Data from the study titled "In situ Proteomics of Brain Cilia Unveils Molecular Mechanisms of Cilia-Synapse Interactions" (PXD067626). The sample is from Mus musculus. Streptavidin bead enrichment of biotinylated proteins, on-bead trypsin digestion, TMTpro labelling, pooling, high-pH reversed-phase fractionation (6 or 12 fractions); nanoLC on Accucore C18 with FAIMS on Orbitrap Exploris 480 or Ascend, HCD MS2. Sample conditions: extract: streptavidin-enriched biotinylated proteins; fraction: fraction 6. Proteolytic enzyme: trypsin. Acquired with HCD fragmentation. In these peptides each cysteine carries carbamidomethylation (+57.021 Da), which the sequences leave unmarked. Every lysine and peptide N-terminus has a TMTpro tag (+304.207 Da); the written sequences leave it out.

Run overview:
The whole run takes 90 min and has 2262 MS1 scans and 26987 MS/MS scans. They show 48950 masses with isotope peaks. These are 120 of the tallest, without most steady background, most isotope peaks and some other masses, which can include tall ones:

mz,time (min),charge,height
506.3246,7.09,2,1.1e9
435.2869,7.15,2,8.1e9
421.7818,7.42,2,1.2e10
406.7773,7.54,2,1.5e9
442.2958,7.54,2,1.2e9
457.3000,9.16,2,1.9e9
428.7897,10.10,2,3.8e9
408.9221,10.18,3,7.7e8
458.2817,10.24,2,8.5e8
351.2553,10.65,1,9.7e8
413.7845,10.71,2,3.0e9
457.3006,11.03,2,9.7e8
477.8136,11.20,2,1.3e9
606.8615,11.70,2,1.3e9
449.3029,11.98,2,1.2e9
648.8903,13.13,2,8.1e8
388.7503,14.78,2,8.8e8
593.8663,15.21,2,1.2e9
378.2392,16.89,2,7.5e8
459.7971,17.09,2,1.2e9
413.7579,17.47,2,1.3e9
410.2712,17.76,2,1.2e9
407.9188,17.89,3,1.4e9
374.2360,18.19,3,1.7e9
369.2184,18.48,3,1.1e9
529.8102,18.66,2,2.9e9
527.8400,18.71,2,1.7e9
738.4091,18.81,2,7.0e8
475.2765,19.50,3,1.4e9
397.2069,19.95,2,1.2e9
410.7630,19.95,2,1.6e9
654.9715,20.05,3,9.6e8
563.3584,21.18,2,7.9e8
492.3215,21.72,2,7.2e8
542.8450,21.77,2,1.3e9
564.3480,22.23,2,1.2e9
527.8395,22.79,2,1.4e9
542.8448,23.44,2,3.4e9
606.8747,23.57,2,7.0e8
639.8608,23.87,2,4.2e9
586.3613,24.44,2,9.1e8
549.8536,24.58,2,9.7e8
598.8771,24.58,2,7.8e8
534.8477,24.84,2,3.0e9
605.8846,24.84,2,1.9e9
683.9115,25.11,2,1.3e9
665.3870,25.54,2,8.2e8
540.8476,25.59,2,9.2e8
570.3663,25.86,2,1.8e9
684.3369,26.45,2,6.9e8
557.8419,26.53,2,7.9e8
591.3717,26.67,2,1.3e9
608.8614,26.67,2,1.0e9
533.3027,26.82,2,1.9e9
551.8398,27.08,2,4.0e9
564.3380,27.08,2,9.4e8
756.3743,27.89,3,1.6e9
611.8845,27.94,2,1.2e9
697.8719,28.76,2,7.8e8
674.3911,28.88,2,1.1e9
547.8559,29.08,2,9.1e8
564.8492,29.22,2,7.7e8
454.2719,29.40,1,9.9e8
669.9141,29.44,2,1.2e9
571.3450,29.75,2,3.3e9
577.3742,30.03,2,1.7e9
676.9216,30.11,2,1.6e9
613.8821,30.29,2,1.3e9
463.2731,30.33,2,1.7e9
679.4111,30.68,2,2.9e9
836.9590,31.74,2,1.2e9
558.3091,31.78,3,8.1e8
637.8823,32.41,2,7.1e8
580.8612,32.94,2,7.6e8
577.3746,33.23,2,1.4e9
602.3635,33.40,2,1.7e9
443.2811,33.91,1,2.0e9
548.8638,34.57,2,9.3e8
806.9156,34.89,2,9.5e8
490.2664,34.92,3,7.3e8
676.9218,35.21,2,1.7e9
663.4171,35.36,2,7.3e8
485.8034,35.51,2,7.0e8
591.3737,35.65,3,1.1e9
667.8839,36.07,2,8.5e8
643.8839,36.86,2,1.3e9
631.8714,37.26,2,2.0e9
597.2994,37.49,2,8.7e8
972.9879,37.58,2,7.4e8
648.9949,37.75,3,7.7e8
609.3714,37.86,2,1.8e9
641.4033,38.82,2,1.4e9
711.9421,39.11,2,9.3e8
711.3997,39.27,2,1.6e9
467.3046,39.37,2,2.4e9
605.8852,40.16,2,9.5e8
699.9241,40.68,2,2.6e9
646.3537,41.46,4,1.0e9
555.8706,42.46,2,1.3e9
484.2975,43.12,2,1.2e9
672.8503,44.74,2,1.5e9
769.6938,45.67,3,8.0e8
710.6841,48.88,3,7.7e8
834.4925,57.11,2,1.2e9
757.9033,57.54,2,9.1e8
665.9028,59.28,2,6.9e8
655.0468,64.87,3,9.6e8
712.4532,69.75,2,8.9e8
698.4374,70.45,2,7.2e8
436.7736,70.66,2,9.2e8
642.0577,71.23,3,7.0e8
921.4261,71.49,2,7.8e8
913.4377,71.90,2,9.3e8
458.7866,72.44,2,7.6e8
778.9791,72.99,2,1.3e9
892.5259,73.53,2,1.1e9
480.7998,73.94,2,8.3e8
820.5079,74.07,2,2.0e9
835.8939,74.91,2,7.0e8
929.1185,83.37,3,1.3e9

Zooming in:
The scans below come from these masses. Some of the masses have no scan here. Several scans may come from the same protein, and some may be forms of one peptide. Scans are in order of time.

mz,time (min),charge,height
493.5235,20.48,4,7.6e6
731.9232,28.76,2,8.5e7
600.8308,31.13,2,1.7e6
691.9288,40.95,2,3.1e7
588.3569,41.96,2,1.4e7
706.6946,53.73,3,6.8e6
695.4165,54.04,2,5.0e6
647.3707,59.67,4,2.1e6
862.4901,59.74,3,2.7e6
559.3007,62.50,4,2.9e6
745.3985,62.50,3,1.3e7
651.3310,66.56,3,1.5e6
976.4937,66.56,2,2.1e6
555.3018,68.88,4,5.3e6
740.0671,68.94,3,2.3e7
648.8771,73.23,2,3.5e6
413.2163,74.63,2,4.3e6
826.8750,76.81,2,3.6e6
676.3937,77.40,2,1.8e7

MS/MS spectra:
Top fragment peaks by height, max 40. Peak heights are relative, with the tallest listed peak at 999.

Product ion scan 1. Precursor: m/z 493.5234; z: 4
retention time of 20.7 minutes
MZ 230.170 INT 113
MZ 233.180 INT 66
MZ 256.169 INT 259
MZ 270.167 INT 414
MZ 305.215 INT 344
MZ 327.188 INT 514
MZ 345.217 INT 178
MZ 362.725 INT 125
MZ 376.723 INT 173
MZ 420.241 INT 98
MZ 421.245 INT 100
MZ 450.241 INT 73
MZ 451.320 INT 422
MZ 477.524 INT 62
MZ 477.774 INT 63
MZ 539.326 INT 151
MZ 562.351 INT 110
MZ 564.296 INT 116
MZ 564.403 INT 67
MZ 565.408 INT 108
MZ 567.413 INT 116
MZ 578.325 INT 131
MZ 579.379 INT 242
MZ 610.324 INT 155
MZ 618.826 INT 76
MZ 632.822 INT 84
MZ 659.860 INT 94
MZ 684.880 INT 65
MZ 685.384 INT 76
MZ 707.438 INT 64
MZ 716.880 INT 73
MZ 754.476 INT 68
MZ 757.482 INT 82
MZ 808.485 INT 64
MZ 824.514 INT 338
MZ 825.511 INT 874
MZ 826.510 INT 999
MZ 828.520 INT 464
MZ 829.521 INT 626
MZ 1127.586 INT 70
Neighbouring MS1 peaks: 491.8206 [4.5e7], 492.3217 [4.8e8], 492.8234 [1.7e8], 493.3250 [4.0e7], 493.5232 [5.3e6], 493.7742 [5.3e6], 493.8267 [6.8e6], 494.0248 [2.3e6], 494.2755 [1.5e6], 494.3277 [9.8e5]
Candidates: {"PHNVM(ox)IDHQQK": "near certain"}
Source protein: Casein kinase II subunit alpha' (Csnk2a2, O54833)
Ions assigned:
* 270.167 = b2 2+
* 305.215 = intact tag
* 327.188 = b3 2+
* 376.723 = b4 2+
* 450.241 = b5 2+
* 451.320 = y1
* 477.524 = p-CH4SO 4+
* 477.774 = p-CH4SO 4+ isotope
* 539.326 = b2
* 562.351 = y2-NH3
* 564.296 = b7 2+
* 578.325 = y7-CH4SO 2+
* 579.379 = y2
* 610.324 = y7 2+
* 632.822 = b8 2+
* 659.860 = y8 2+
* 684.880 = y9-CH4SO 2+
* 685.384 = y9-CH4SO 2+ isotope
* 707.438 = y3
* 716.880 = y9 2+
* 1127.586 = b7

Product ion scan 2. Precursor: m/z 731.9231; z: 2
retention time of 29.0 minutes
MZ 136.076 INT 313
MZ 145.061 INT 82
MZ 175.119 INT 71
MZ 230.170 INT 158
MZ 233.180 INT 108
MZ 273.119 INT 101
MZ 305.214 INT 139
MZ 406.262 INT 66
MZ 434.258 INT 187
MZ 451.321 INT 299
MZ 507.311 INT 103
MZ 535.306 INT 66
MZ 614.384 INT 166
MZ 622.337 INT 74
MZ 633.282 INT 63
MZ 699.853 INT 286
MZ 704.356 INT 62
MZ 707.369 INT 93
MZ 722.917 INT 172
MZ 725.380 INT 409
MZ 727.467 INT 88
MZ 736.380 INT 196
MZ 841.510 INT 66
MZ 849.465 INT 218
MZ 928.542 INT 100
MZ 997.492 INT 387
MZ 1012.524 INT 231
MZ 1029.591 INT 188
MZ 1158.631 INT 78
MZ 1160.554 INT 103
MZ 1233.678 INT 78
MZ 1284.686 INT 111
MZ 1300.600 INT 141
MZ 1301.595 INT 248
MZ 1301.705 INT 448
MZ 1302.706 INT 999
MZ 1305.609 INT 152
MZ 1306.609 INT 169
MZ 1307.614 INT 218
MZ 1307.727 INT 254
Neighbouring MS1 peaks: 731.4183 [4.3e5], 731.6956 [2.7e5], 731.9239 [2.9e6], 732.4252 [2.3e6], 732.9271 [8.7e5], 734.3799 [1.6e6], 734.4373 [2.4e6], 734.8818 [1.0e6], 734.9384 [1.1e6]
Candidates: {"ETSNLYK": "near certain"}
Source protein: Protein NipSnap homolog 1 (Nipsnap1, O55125)
Ions assigned:
* 136.076 = Imm-Y
* 305.214 = intact tag
* 406.262 = a1
* 434.258 = b1
* 451.321 = y1
* 507.311 = a2
* 535.306 = b2
* 614.384 = y2
* 622.337 = b3
* 722.917 = p-H2O 2+
* 727.467 = y3
* 736.380 = b4
* 841.510 = y4
* 849.465 = b5
* 928.542 = y5
* 1012.524 = b6
* 1029.591 = y6

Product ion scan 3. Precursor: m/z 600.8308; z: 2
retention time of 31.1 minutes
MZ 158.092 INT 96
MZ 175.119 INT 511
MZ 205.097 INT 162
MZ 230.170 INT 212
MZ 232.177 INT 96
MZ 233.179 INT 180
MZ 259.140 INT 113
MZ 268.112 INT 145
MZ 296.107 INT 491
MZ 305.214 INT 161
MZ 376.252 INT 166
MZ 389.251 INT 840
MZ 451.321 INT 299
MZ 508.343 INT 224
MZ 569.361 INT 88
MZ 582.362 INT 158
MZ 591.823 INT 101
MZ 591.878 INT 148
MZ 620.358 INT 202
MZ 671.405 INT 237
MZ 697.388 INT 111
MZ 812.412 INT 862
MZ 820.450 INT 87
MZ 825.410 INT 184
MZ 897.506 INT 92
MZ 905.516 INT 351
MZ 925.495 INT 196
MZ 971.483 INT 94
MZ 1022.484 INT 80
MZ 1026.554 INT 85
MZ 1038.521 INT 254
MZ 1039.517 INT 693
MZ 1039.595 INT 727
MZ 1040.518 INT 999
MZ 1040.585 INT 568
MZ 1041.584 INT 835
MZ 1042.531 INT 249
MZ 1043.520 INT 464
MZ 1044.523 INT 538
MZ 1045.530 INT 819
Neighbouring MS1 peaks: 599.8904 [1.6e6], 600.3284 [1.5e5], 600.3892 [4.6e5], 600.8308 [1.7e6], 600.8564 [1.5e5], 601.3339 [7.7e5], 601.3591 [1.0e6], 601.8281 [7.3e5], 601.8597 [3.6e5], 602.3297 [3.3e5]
Candidates: {"AFSSDLTR": "near certain"}
Source protein: Fructose-2,6-bisphosphatase TIGAR (Tigar, Q8BZA9)
Ions assigned:
* 158.092 = y1-NH3
* 175.119 = y1
* 259.140 = y2-NH3
* 305.214 = intact tag
* 376.252 = b1
* 389.251 = y3
* 582.362 = a3
* 591.823 = p-H2O 2+
* 697.388 = b4
* 812.412 = b5
* 825.410 = y7
* 897.506 = a6
* 925.495 = b6

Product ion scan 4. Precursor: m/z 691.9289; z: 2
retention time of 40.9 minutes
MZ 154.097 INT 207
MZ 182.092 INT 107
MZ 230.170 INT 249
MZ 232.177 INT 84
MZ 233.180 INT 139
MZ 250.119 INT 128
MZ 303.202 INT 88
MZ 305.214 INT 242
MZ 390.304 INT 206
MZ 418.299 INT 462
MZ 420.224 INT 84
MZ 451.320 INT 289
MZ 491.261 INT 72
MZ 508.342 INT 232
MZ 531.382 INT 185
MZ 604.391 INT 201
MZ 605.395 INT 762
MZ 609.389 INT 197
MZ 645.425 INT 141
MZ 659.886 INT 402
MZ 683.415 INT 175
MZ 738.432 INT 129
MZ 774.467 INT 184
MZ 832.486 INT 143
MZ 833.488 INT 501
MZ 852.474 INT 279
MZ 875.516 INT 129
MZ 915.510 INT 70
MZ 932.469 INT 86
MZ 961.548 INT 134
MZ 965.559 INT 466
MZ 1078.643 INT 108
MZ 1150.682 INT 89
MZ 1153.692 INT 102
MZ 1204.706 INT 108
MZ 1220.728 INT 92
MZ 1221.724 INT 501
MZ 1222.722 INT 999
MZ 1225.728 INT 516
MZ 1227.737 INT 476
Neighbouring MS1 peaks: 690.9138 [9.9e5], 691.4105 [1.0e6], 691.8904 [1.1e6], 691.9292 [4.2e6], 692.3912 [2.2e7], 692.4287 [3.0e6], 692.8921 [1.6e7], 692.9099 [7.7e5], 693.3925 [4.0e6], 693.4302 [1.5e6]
Candidates: {"ILNETGK": "near certain"}
Source protein: Queuosine 5'-phosphate N-glycosylase/hydrolase (QNG1, G3X8U3)
Ions assigned:
* 305.214 = intact tag
* 390.304 = a1
* 418.299 = b1
* 451.320 = y1
* 508.342 = y2
* 531.382 = b2
* 609.389 = y3
* 645.425 = b3
* 683.415 = p-NH3 2+
* 738.432 = y4
* 774.467 = b4
* 852.474 = y5
* 875.516 = b5
* 915.510 = b6-NH3
* 965.559 = y6

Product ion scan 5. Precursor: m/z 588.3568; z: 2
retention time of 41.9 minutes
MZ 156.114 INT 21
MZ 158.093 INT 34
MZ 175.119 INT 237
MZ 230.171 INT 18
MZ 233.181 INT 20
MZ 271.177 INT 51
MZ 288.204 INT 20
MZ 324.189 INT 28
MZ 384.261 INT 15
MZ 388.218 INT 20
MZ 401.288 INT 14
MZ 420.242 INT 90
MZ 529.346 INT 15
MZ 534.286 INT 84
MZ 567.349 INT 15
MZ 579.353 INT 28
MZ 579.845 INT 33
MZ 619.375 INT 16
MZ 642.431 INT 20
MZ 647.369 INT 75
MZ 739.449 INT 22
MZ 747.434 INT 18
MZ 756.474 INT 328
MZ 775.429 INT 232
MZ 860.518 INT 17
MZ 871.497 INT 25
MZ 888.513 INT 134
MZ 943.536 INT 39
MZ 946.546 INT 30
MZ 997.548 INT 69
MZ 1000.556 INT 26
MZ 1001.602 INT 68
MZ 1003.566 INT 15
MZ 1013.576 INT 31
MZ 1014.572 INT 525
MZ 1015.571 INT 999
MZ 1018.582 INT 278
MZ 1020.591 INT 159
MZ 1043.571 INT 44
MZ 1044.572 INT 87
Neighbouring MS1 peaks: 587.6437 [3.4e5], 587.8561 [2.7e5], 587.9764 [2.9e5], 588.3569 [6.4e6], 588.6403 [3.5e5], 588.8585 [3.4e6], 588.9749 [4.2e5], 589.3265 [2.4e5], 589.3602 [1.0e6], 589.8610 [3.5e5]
Candidates: {"DNLQILR": "near certain"}
Source protein: N-alpha-acetyltransferase 15, NatA auxiliary subunit (Naa15, Q80UM3) (or a close relative)
Ions assigned:
* 158.093 = y1-NH3
* 175.119 = y1
* 271.177 = y2-NH3
* 288.204 = y2
* 384.261 = y3-NH3
* 401.288 = y3
* 420.242 = b1
* 529.346 = y4
* 534.286 = b2
* 579.353 = p-H2O 2+
* 579.845 = p-NH3 2+
* 619.375 = a3
* 642.431 = y5
* 647.369 = b3
* 739.449 = y6-NH3
* 747.434 = a4
* 756.474 = y6
* 775.429 = b4
* 860.518 = a5
* 888.513 = b5
* 1001.602 = b6

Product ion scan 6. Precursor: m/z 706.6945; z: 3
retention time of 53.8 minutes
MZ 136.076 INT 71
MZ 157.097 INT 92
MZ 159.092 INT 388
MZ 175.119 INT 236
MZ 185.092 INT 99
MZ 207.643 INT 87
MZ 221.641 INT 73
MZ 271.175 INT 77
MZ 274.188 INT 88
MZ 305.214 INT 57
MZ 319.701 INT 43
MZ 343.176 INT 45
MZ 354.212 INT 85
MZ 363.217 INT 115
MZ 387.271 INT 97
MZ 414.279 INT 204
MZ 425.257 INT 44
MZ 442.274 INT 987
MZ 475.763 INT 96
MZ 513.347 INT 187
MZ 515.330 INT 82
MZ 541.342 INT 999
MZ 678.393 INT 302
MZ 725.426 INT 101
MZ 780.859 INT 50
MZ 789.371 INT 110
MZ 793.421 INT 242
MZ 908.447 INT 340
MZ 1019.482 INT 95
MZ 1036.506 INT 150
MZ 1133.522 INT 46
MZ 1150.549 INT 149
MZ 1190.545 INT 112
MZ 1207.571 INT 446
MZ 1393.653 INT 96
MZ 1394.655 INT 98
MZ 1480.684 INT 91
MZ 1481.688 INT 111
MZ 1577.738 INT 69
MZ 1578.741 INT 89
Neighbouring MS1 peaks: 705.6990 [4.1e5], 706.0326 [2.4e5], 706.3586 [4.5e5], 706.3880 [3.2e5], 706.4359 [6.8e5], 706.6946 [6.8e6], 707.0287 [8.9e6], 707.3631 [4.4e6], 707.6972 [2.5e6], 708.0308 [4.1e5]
Candidates: {"HVPSWGNQDDYQLVR": "near certain"}
Source protein: Casein kinase II subunit alpha' (Csnk2a2, O54833)
Ions assigned:
* 136.076 = Imm-Y
* 157.097 = internal-PS-CO
* 159.092 = Imm-W
* 175.119 = y1
* 185.092 = internal-PS
* 221.641 = b1 2+
* 271.175 = b2 2+
* 274.188 = y2
* 305.214 = intact tag
* 319.701 = b3 2+
* 354.212 = b4-H2O 2+
* 363.217 = b4 2+
* 387.271 = y3
* 414.279 = a1
* 442.274 = b1
* 475.763 = b6-H2O 2+
* 513.347 = a2
* 515.330 = y4
* 541.342 = b2
* 678.393 = y5
* 725.426 = b4
* 780.859 = y13-NH3 2+
* 789.371 = y13 2+
* 793.421 = y6
* 908.447 = y7
* 1019.482 = y8-NH3
* 1036.506 = y8
* 1133.522 = y9-NH3
* 1150.549 = y9
* 1190.545 = y10-NH3
* 1207.571 = y10
* 1393.653 = y11
* 1394.655 = y11 isotope
* 1480.684 = y12
* 1481.688 = y12 isotope
* 1577.738 = y13
* 1578.741 = y13 isotope

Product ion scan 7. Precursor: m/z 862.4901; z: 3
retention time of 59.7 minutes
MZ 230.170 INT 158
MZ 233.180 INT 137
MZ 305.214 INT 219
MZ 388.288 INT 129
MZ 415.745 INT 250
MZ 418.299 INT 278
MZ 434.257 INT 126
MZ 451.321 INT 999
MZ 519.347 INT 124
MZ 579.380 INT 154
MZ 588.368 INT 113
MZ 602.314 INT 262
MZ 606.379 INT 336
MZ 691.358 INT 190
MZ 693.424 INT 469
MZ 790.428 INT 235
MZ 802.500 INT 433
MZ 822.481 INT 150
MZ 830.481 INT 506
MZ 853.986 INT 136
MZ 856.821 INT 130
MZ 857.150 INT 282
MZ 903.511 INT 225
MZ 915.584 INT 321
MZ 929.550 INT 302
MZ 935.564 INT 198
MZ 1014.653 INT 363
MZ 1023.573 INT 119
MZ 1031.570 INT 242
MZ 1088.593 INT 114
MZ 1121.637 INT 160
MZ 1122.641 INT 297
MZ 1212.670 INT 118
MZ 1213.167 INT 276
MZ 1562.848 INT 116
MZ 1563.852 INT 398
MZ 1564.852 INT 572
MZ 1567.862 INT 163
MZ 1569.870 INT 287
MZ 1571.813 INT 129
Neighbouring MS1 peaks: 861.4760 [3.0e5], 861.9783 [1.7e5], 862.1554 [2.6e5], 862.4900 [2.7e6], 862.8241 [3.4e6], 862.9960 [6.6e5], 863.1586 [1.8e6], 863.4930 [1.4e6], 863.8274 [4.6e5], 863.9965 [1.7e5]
Candidates: {"ITSPVLVGEENNVVHNQK": "near certain"}
Source protein: Rho guanine nucleotide exchange factor 12 (Arhgef12, Q8R4H2)
Ions assigned:
* 305.214 = intact tag
* 415.745 = y4 2+
* 418.299 = b1
* 451.321 = y1
* 519.347 = b2
* 579.380 = y2
* 588.368 = b3-H2O
* 606.379 = b3
* 693.424 = y3
* 802.500 = b5
* 830.481 = y4
* 856.821 = p-NH3 3+
* 857.150 = p-NH3 3+ isotope
* 915.584 = b6
* 929.550 = y5
* 1014.653 = b7
* 1571.813 = y11

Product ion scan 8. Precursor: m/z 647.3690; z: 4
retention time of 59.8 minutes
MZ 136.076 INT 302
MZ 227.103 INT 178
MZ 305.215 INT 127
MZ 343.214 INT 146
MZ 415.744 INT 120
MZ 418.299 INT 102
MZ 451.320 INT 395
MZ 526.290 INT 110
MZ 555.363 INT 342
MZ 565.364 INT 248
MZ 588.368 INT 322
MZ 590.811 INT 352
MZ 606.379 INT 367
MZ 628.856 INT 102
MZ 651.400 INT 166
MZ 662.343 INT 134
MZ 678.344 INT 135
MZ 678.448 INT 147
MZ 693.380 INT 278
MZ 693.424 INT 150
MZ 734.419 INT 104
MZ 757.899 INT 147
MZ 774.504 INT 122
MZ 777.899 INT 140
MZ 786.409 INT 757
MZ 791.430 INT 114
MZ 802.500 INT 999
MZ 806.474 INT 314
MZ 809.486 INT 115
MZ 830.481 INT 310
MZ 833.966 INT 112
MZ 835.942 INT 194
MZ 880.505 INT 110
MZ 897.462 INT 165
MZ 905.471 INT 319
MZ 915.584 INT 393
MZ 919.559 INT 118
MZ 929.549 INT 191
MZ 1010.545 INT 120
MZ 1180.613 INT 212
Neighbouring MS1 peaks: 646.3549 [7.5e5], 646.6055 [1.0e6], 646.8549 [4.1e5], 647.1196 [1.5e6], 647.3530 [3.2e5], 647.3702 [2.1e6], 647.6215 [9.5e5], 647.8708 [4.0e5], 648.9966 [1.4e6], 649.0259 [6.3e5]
Candidates: {"ITSPVLVGEENNVVHNQK isolated at M+1": "near certain"}
Source protein: Rho guanine nucleotide exchange factor 12 (Arhgef12, Q8R4H2)
Ions assigned:
* 305.215 = intact tag
* 415.744 = y4 2+
* 418.299 = b1
* 451.320 = y1
* 588.368 = b3-H2O
* 606.379 = b3
* 628.856 = y8 2+
* 693.380 = y9 2+
* 693.424 = y3
* 757.899 = y10 2+
* 774.504 = a5
* 777.899 = y11-NH3 2+
* 786.409 = y11 2+
* 802.500 = b5
* 830.481 = y4
* 835.942 = y12 2+
* 915.584 = b6
* 929.549 = y5

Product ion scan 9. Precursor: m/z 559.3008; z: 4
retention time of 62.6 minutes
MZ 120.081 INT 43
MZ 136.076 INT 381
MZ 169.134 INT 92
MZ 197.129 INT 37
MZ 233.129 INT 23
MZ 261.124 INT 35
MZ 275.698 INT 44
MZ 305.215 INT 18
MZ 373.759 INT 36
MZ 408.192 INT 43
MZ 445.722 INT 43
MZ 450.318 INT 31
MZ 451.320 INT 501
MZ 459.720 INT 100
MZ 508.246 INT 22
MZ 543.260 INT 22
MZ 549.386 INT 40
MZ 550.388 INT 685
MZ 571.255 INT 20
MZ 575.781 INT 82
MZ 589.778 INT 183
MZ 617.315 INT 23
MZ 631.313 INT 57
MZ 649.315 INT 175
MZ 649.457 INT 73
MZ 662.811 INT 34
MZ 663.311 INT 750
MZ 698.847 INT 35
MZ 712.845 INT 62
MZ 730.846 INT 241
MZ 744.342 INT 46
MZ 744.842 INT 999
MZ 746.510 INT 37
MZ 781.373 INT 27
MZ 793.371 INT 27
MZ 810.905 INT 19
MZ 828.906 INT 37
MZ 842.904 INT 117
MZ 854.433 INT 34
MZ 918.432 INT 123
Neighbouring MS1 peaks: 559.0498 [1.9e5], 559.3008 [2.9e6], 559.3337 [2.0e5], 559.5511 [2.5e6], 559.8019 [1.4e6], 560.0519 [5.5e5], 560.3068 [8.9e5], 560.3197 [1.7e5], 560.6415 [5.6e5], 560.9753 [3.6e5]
Candidates: {"EAM(ox)EHPYFYPVVK": "near certain"}
Source protein: Casein kinase II subunit alpha' (Csnk2a2, O54833)
Ions assigned:
* 120.081 = Imm-F
* 136.076 = Imm-Y
* 169.134 = internal-PV-CO
* 197.129 = internal-PV
* 233.129 = internal-PY-CO
* 261.124 = internal-PY
* 275.698 = y2 2+
* 305.215 = intact tag
* 373.759 = y4 2+
* 408.192 = internal-PYF
* 451.320 = y1
* 459.720 = b5 2+
* 508.246 = b6 2+
* 550.388 = y2
* 571.255 = internal-PYFY
* 589.778 = b7 2+
* 649.457 = y3
* 663.311 = b8 2+
* 744.842 = b9 2+
* 746.510 = y4
* 781.373 = b4
* 793.371 = b10 2+
* 842.904 = b11 2+
* 854.433 = b5-CH4SO
* 918.432 = b5

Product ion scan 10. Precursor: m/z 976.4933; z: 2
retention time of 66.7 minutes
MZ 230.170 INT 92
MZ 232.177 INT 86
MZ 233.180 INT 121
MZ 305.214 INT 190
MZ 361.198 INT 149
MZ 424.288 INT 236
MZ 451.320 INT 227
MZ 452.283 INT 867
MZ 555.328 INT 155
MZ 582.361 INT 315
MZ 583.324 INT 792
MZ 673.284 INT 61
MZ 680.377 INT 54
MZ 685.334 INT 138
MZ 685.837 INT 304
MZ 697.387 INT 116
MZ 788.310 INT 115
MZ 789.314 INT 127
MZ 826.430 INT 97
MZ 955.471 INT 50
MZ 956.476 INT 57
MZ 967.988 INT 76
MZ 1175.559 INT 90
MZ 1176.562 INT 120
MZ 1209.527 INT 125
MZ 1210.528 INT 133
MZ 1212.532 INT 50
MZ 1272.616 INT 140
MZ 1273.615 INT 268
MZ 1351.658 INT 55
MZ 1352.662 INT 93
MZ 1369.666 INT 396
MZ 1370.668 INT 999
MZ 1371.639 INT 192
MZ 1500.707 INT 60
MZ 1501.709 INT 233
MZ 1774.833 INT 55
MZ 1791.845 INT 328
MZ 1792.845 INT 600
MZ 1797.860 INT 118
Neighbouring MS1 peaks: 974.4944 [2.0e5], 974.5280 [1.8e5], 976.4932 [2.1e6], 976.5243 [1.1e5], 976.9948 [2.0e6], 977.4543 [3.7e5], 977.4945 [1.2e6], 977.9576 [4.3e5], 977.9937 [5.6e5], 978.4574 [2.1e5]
Candidates: {"FMPPGYEEDMK": "near certain"}
Source protein: N-alpha-acetyltransferase 15, NatA auxiliary subunit (Naa15, Q80UM3)
Ions assigned:
* 305.214 = intact tag
* 424.288 = a1
* 451.320 = y1
* 452.283 = b1
* 555.328 = a2
* 582.361 = y2
* 583.324 = b2
* 673.284 = internal-PPGYEE
* 680.377 = b3
* 685.334 = y9 2+
* 697.387 = y3
* 826.430 = y4
* 955.471 = y5
* 956.476 = y5 isotope
* 967.988 = p-NH3 2+
* 1175.559 = y7
* 1176.562 = y7 isotope
* 1272.616 = y8
* 1351.658 = y9-H2O
* 1369.666 = y9
* 1500.707 = y10

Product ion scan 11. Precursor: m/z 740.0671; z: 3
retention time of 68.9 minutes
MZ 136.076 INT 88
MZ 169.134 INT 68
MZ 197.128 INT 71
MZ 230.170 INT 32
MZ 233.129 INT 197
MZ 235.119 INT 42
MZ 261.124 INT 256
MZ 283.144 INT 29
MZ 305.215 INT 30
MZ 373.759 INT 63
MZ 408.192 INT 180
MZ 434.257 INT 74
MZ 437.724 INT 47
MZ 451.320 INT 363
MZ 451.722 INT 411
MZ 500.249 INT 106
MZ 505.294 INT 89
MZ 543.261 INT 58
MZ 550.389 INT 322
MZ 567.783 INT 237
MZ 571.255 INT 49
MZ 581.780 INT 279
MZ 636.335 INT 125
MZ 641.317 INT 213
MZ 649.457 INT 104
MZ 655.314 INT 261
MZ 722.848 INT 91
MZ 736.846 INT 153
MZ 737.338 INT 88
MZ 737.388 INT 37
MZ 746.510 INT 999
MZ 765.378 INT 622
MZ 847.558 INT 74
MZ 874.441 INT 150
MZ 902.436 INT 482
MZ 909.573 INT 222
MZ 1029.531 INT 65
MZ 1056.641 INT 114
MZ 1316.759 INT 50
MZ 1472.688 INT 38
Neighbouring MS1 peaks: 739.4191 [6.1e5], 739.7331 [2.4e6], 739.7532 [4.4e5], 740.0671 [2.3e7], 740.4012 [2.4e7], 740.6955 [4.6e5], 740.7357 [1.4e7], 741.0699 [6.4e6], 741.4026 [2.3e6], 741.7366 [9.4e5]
Compared with scan 9, the neutral mass is about 15.99 Da lighter. The peaks in common include scan 9's y1, y2, y3, y4 and y4 2+. Shifted by that mass, divided by the ion's charge: that scan's b4 to 765.378, b5 to 902.436, b5 2+ to 451.722, b6 2+ to 500.249, b7 2+ to 581.780.
Candidates: {"EAMEHPYFYPVVK": "near certain"}
Source protein: Casein kinase II subunit alpha' (Csnk2a2, O54833)
Ions assigned:
* 136.076 = Imm-Y
* 169.134 = internal-PV-CO
* 197.128 = internal-PV
* 233.129 = internal-PY-CO
* 235.119 = internal-HP
* 261.124 = internal-PY
* 305.215 = intact tag
* 373.759 = y4 2+
* 408.192 = internal-PYF
* 434.257 = b1
* 451.320 = y1
* 451.722 = b5 2+
* 500.249 = b6 2+
* 505.294 = b2
* 550.389 = y2
* 571.255 = internal-PYFY
* 581.780 = b7 2+
* 636.335 = b3
* 649.457 = y3
* 655.314 = b8 2+
* 736.846 = b9 2+
* 746.510 = y4
* 765.378 = b4
* 874.441 = a5
* 902.436 = b5
* 909.573 = y5
* 1056.641 = y6
* 1316.759 = y8
* 1472.688 = b9

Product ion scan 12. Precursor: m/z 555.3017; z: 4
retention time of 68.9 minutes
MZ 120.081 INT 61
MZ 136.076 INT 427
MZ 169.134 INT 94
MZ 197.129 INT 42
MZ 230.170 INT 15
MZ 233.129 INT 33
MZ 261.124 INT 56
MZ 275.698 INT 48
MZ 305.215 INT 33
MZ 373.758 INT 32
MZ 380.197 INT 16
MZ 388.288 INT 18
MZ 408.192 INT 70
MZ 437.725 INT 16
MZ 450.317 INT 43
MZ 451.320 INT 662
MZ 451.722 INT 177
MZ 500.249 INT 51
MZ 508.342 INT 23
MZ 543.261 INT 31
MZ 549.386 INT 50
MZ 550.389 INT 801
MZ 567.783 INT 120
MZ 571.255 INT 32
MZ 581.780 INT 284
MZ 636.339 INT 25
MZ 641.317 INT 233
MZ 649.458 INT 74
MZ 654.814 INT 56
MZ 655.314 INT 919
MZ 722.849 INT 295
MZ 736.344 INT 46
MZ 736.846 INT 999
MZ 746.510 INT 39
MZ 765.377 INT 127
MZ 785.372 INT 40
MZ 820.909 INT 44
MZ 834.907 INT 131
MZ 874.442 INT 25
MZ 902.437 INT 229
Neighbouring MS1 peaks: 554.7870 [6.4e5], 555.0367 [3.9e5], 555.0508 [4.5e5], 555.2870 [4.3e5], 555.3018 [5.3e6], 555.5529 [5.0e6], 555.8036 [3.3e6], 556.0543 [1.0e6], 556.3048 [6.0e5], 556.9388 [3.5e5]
Same neutral mass as scan 11, at another charge and at about the same time. Shared peaks include scan 11's b7 2+, b8 2+, b9 2+, y1, y2, y3, y4 and y4 2+.
Candidates: {"EAMEHPYFYPVVK": "near certain"}
Source protein: Casein kinase II subunit alpha' (Csnk2a2, O54833)
Ions assigned:
* 120.081 = Imm-F
* 136.076 = Imm-Y
* 169.134 = internal-PV-CO
* 197.129 = internal-PV
* 233.129 = internal-PY-CO
* 261.124 = internal-PY
* 275.698 = y2 2+
* 305.215 = intact tag
* 373.758 = y4 2+
* 408.192 = internal-PYF
* 451.320 = y1
* 451.722 = b5 2+
* 500.249 = b6 2+
* 550.389 = y2
* 571.255 = internal-PYFY
* 581.780 = b7 2+
* 636.339 = b3
* 649.458 = y3
* 655.314 = b8 2+
* 736.846 = b9 2+
* 746.510 = y4
* 765.377 = b4
* 785.372 = b10 2+
* 834.907 = b11 2+
* 874.442 = a5
* 902.437 = b5

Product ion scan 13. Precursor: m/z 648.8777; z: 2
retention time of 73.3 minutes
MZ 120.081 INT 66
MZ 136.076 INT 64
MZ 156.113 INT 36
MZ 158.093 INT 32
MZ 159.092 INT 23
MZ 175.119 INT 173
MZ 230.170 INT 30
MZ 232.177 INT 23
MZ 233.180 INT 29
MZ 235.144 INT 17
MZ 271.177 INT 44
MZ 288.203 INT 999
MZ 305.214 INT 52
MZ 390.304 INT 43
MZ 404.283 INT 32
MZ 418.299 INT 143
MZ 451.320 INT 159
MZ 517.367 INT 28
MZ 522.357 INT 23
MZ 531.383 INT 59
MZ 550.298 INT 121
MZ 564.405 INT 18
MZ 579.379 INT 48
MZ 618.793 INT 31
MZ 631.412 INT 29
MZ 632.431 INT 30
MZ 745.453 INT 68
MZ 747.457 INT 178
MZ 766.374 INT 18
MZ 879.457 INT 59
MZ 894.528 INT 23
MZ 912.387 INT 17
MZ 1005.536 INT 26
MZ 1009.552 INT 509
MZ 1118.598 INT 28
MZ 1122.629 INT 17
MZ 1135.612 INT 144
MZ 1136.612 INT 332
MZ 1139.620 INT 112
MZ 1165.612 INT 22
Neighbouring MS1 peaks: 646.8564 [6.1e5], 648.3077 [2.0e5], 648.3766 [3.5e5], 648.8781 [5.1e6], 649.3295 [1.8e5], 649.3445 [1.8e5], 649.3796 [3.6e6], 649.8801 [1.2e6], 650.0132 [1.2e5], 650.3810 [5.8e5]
Candidates: {"ILTDFDIR": "near certain"}
Source protein: Casein kinase II subunit alpha' (Csnk2a2, O54833)
Ions assigned:
* 120.081 = Imm-F
* 158.093 = y1-NH3
* 175.119 = y1
* 271.177 = y2-NH3
* 288.203 = y2
* 305.214 = intact tag
* 390.304 = a1
* 418.299 = b1
* 531.383 = b2
* 550.298 = y4
* 632.431 = b3
* 747.457 = b4
* 766.374 = y6
* 879.457 = y7
* 894.528 = b5
* 1009.552 = b6
* 1122.629 = b7

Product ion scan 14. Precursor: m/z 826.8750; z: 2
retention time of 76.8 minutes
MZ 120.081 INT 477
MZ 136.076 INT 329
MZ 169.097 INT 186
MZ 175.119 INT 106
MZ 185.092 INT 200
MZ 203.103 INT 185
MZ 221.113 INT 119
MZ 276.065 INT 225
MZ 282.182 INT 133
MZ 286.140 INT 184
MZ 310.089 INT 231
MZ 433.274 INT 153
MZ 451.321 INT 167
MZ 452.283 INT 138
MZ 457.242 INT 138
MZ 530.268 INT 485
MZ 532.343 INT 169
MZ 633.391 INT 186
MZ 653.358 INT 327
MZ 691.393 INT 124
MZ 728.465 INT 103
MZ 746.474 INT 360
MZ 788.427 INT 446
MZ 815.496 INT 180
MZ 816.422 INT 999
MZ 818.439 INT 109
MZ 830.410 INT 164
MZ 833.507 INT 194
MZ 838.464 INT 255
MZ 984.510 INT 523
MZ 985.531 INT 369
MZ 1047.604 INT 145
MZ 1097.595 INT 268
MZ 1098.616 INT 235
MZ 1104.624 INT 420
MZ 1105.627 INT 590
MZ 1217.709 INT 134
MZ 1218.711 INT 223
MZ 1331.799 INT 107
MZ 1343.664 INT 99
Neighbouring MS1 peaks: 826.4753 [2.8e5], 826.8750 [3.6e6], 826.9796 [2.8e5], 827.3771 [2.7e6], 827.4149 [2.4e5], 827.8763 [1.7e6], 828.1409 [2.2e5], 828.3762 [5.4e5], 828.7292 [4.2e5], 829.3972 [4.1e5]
Candidates: {"FSGGYPALMDCM": "near certain"}
Source protein: Protein NipSnap homolog 1 (Nipsnap1, O55125)
Ions assigned:
* 120.081 = Imm-F
* 136.076 = Imm-Y
* 282.182 = internal-PAL
* 310.089 = y2
* 452.283 = b1
* 653.358 = b4
* 788.427 = a5
* 816.422 = b5
* 984.510 = b7
* 1097.595 = b8
* 1343.664 = b10

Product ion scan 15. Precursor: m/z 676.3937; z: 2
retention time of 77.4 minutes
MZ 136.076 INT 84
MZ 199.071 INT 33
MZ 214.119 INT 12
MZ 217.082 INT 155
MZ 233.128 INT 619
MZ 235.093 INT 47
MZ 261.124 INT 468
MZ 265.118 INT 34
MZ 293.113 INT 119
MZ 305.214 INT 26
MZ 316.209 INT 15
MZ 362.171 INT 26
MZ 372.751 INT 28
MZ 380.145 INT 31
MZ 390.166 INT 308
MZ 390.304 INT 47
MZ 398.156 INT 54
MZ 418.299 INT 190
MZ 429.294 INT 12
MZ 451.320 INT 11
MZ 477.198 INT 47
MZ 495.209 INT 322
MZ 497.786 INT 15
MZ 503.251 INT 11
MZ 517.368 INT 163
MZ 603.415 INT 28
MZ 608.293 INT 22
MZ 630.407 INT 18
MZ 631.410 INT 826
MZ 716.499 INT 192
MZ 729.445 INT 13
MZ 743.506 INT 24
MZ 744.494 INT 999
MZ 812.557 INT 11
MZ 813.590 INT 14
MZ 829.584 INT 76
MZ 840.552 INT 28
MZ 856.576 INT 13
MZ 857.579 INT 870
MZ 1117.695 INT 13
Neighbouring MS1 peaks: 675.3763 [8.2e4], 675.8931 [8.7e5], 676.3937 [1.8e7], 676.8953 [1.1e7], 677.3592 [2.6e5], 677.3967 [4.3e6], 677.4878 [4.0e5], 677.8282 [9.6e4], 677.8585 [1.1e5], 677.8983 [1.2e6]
Candidates: {"LVNILPYES": "near certain"}
Source protein: Receptor-type tyrosine-protein phosphatase S (Ptprs, B0V2N1)
Ions assigned:
* 136.076 = Imm-Y
* 214.119 = internal-VN
* 217.082 = y2-H2O
* 233.128 = internal-PY-CO
* 235.093 = y2
* 261.124 = internal-PY
* 265.118 = internal-YE-CO
* 293.113 = internal-YE
* 305.214 = intact tag
* 380.145 = y3-H2O
* 390.166 = internal-PYE
* 390.304 = a1
* 398.156 = y3
* 418.299 = b1
* 477.198 = y4-H2O
* 495.209 = y4
* 503.251 = internal-LPYE
* 517.368 = b2
* 603.415 = a3
* 608.293 = y5
* 631.410 = b3
* 716.499 = a4
* 744.494 = b4
* 829.584 = a5
* 840.552 = b5-NH3
* 857.579 = b5
* 1117.695 = b7

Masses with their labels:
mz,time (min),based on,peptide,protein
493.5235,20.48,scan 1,PHNVM(ox)IDHQQK,Csnk2a2
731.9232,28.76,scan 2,ETSNLYK,Nipsnap1
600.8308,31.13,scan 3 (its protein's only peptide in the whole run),AFSSDLTR,Tigar (rests on one peptide)
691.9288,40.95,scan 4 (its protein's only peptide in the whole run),ILNETGK,QNG1 (rests on one peptide)
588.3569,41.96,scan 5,DNLQILR,Naa15 (or a close relative)
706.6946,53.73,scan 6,HVPSWGNQDDYQLVR,Csnk2a2
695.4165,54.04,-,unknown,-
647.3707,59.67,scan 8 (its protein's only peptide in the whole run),ITSPVLVGEENNVVHNQK isolated at M+1,Arhgef12 (rests on one peptide)
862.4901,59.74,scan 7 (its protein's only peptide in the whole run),ITSPVLVGEENNVVHNQK,Arhgef12 (rests on one peptide)
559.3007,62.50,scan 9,EAM(ox)EHPYFYPVVK,Csnk2a2
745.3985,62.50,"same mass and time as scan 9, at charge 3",EAM(ox)EHPYFYPVVK,Csnk2a2
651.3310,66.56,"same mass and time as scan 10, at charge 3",FMPPGYEEDMK,Naa15
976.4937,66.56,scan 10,FMPPGYEEDMK,Naa15
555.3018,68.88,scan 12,EAMEHPYFYPVVK,Csnk2a2
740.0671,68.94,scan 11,EAMEHPYFYPVVK,Csnk2a2
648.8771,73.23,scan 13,ILTDFDIR,Csnk2a2
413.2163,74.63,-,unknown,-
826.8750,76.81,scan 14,FSGGYPALMDCM,Nipsnap1
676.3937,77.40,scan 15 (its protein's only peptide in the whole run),LVNILPYES,Ptprs (rests on one peptide)

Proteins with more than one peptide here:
- Scans 1, 6, 9, 11, 12 and 13: 4 peptides of Casein kinase II subunit alpha' (Csnk2a2, O54833). These scans cover residues 30-44, 128-135, 160-170 and 318-330 of its 350 residues.
- Scans 2 and 14: 2 peptides of Protein NipSnap homolog 1 (Nipsnap1, O55125). These scans cover residues 67-73 and 128-139 of its 284 residues.
- Scans 5 and 10: 2 peptides of N-alpha-acetyltransferase 15, NatA auxiliary subunit (Naa15, Q80UM3). These scans cover residues 112-118 and 837-847 of its 865 residues. 1 of the peptides could also come from a close relative.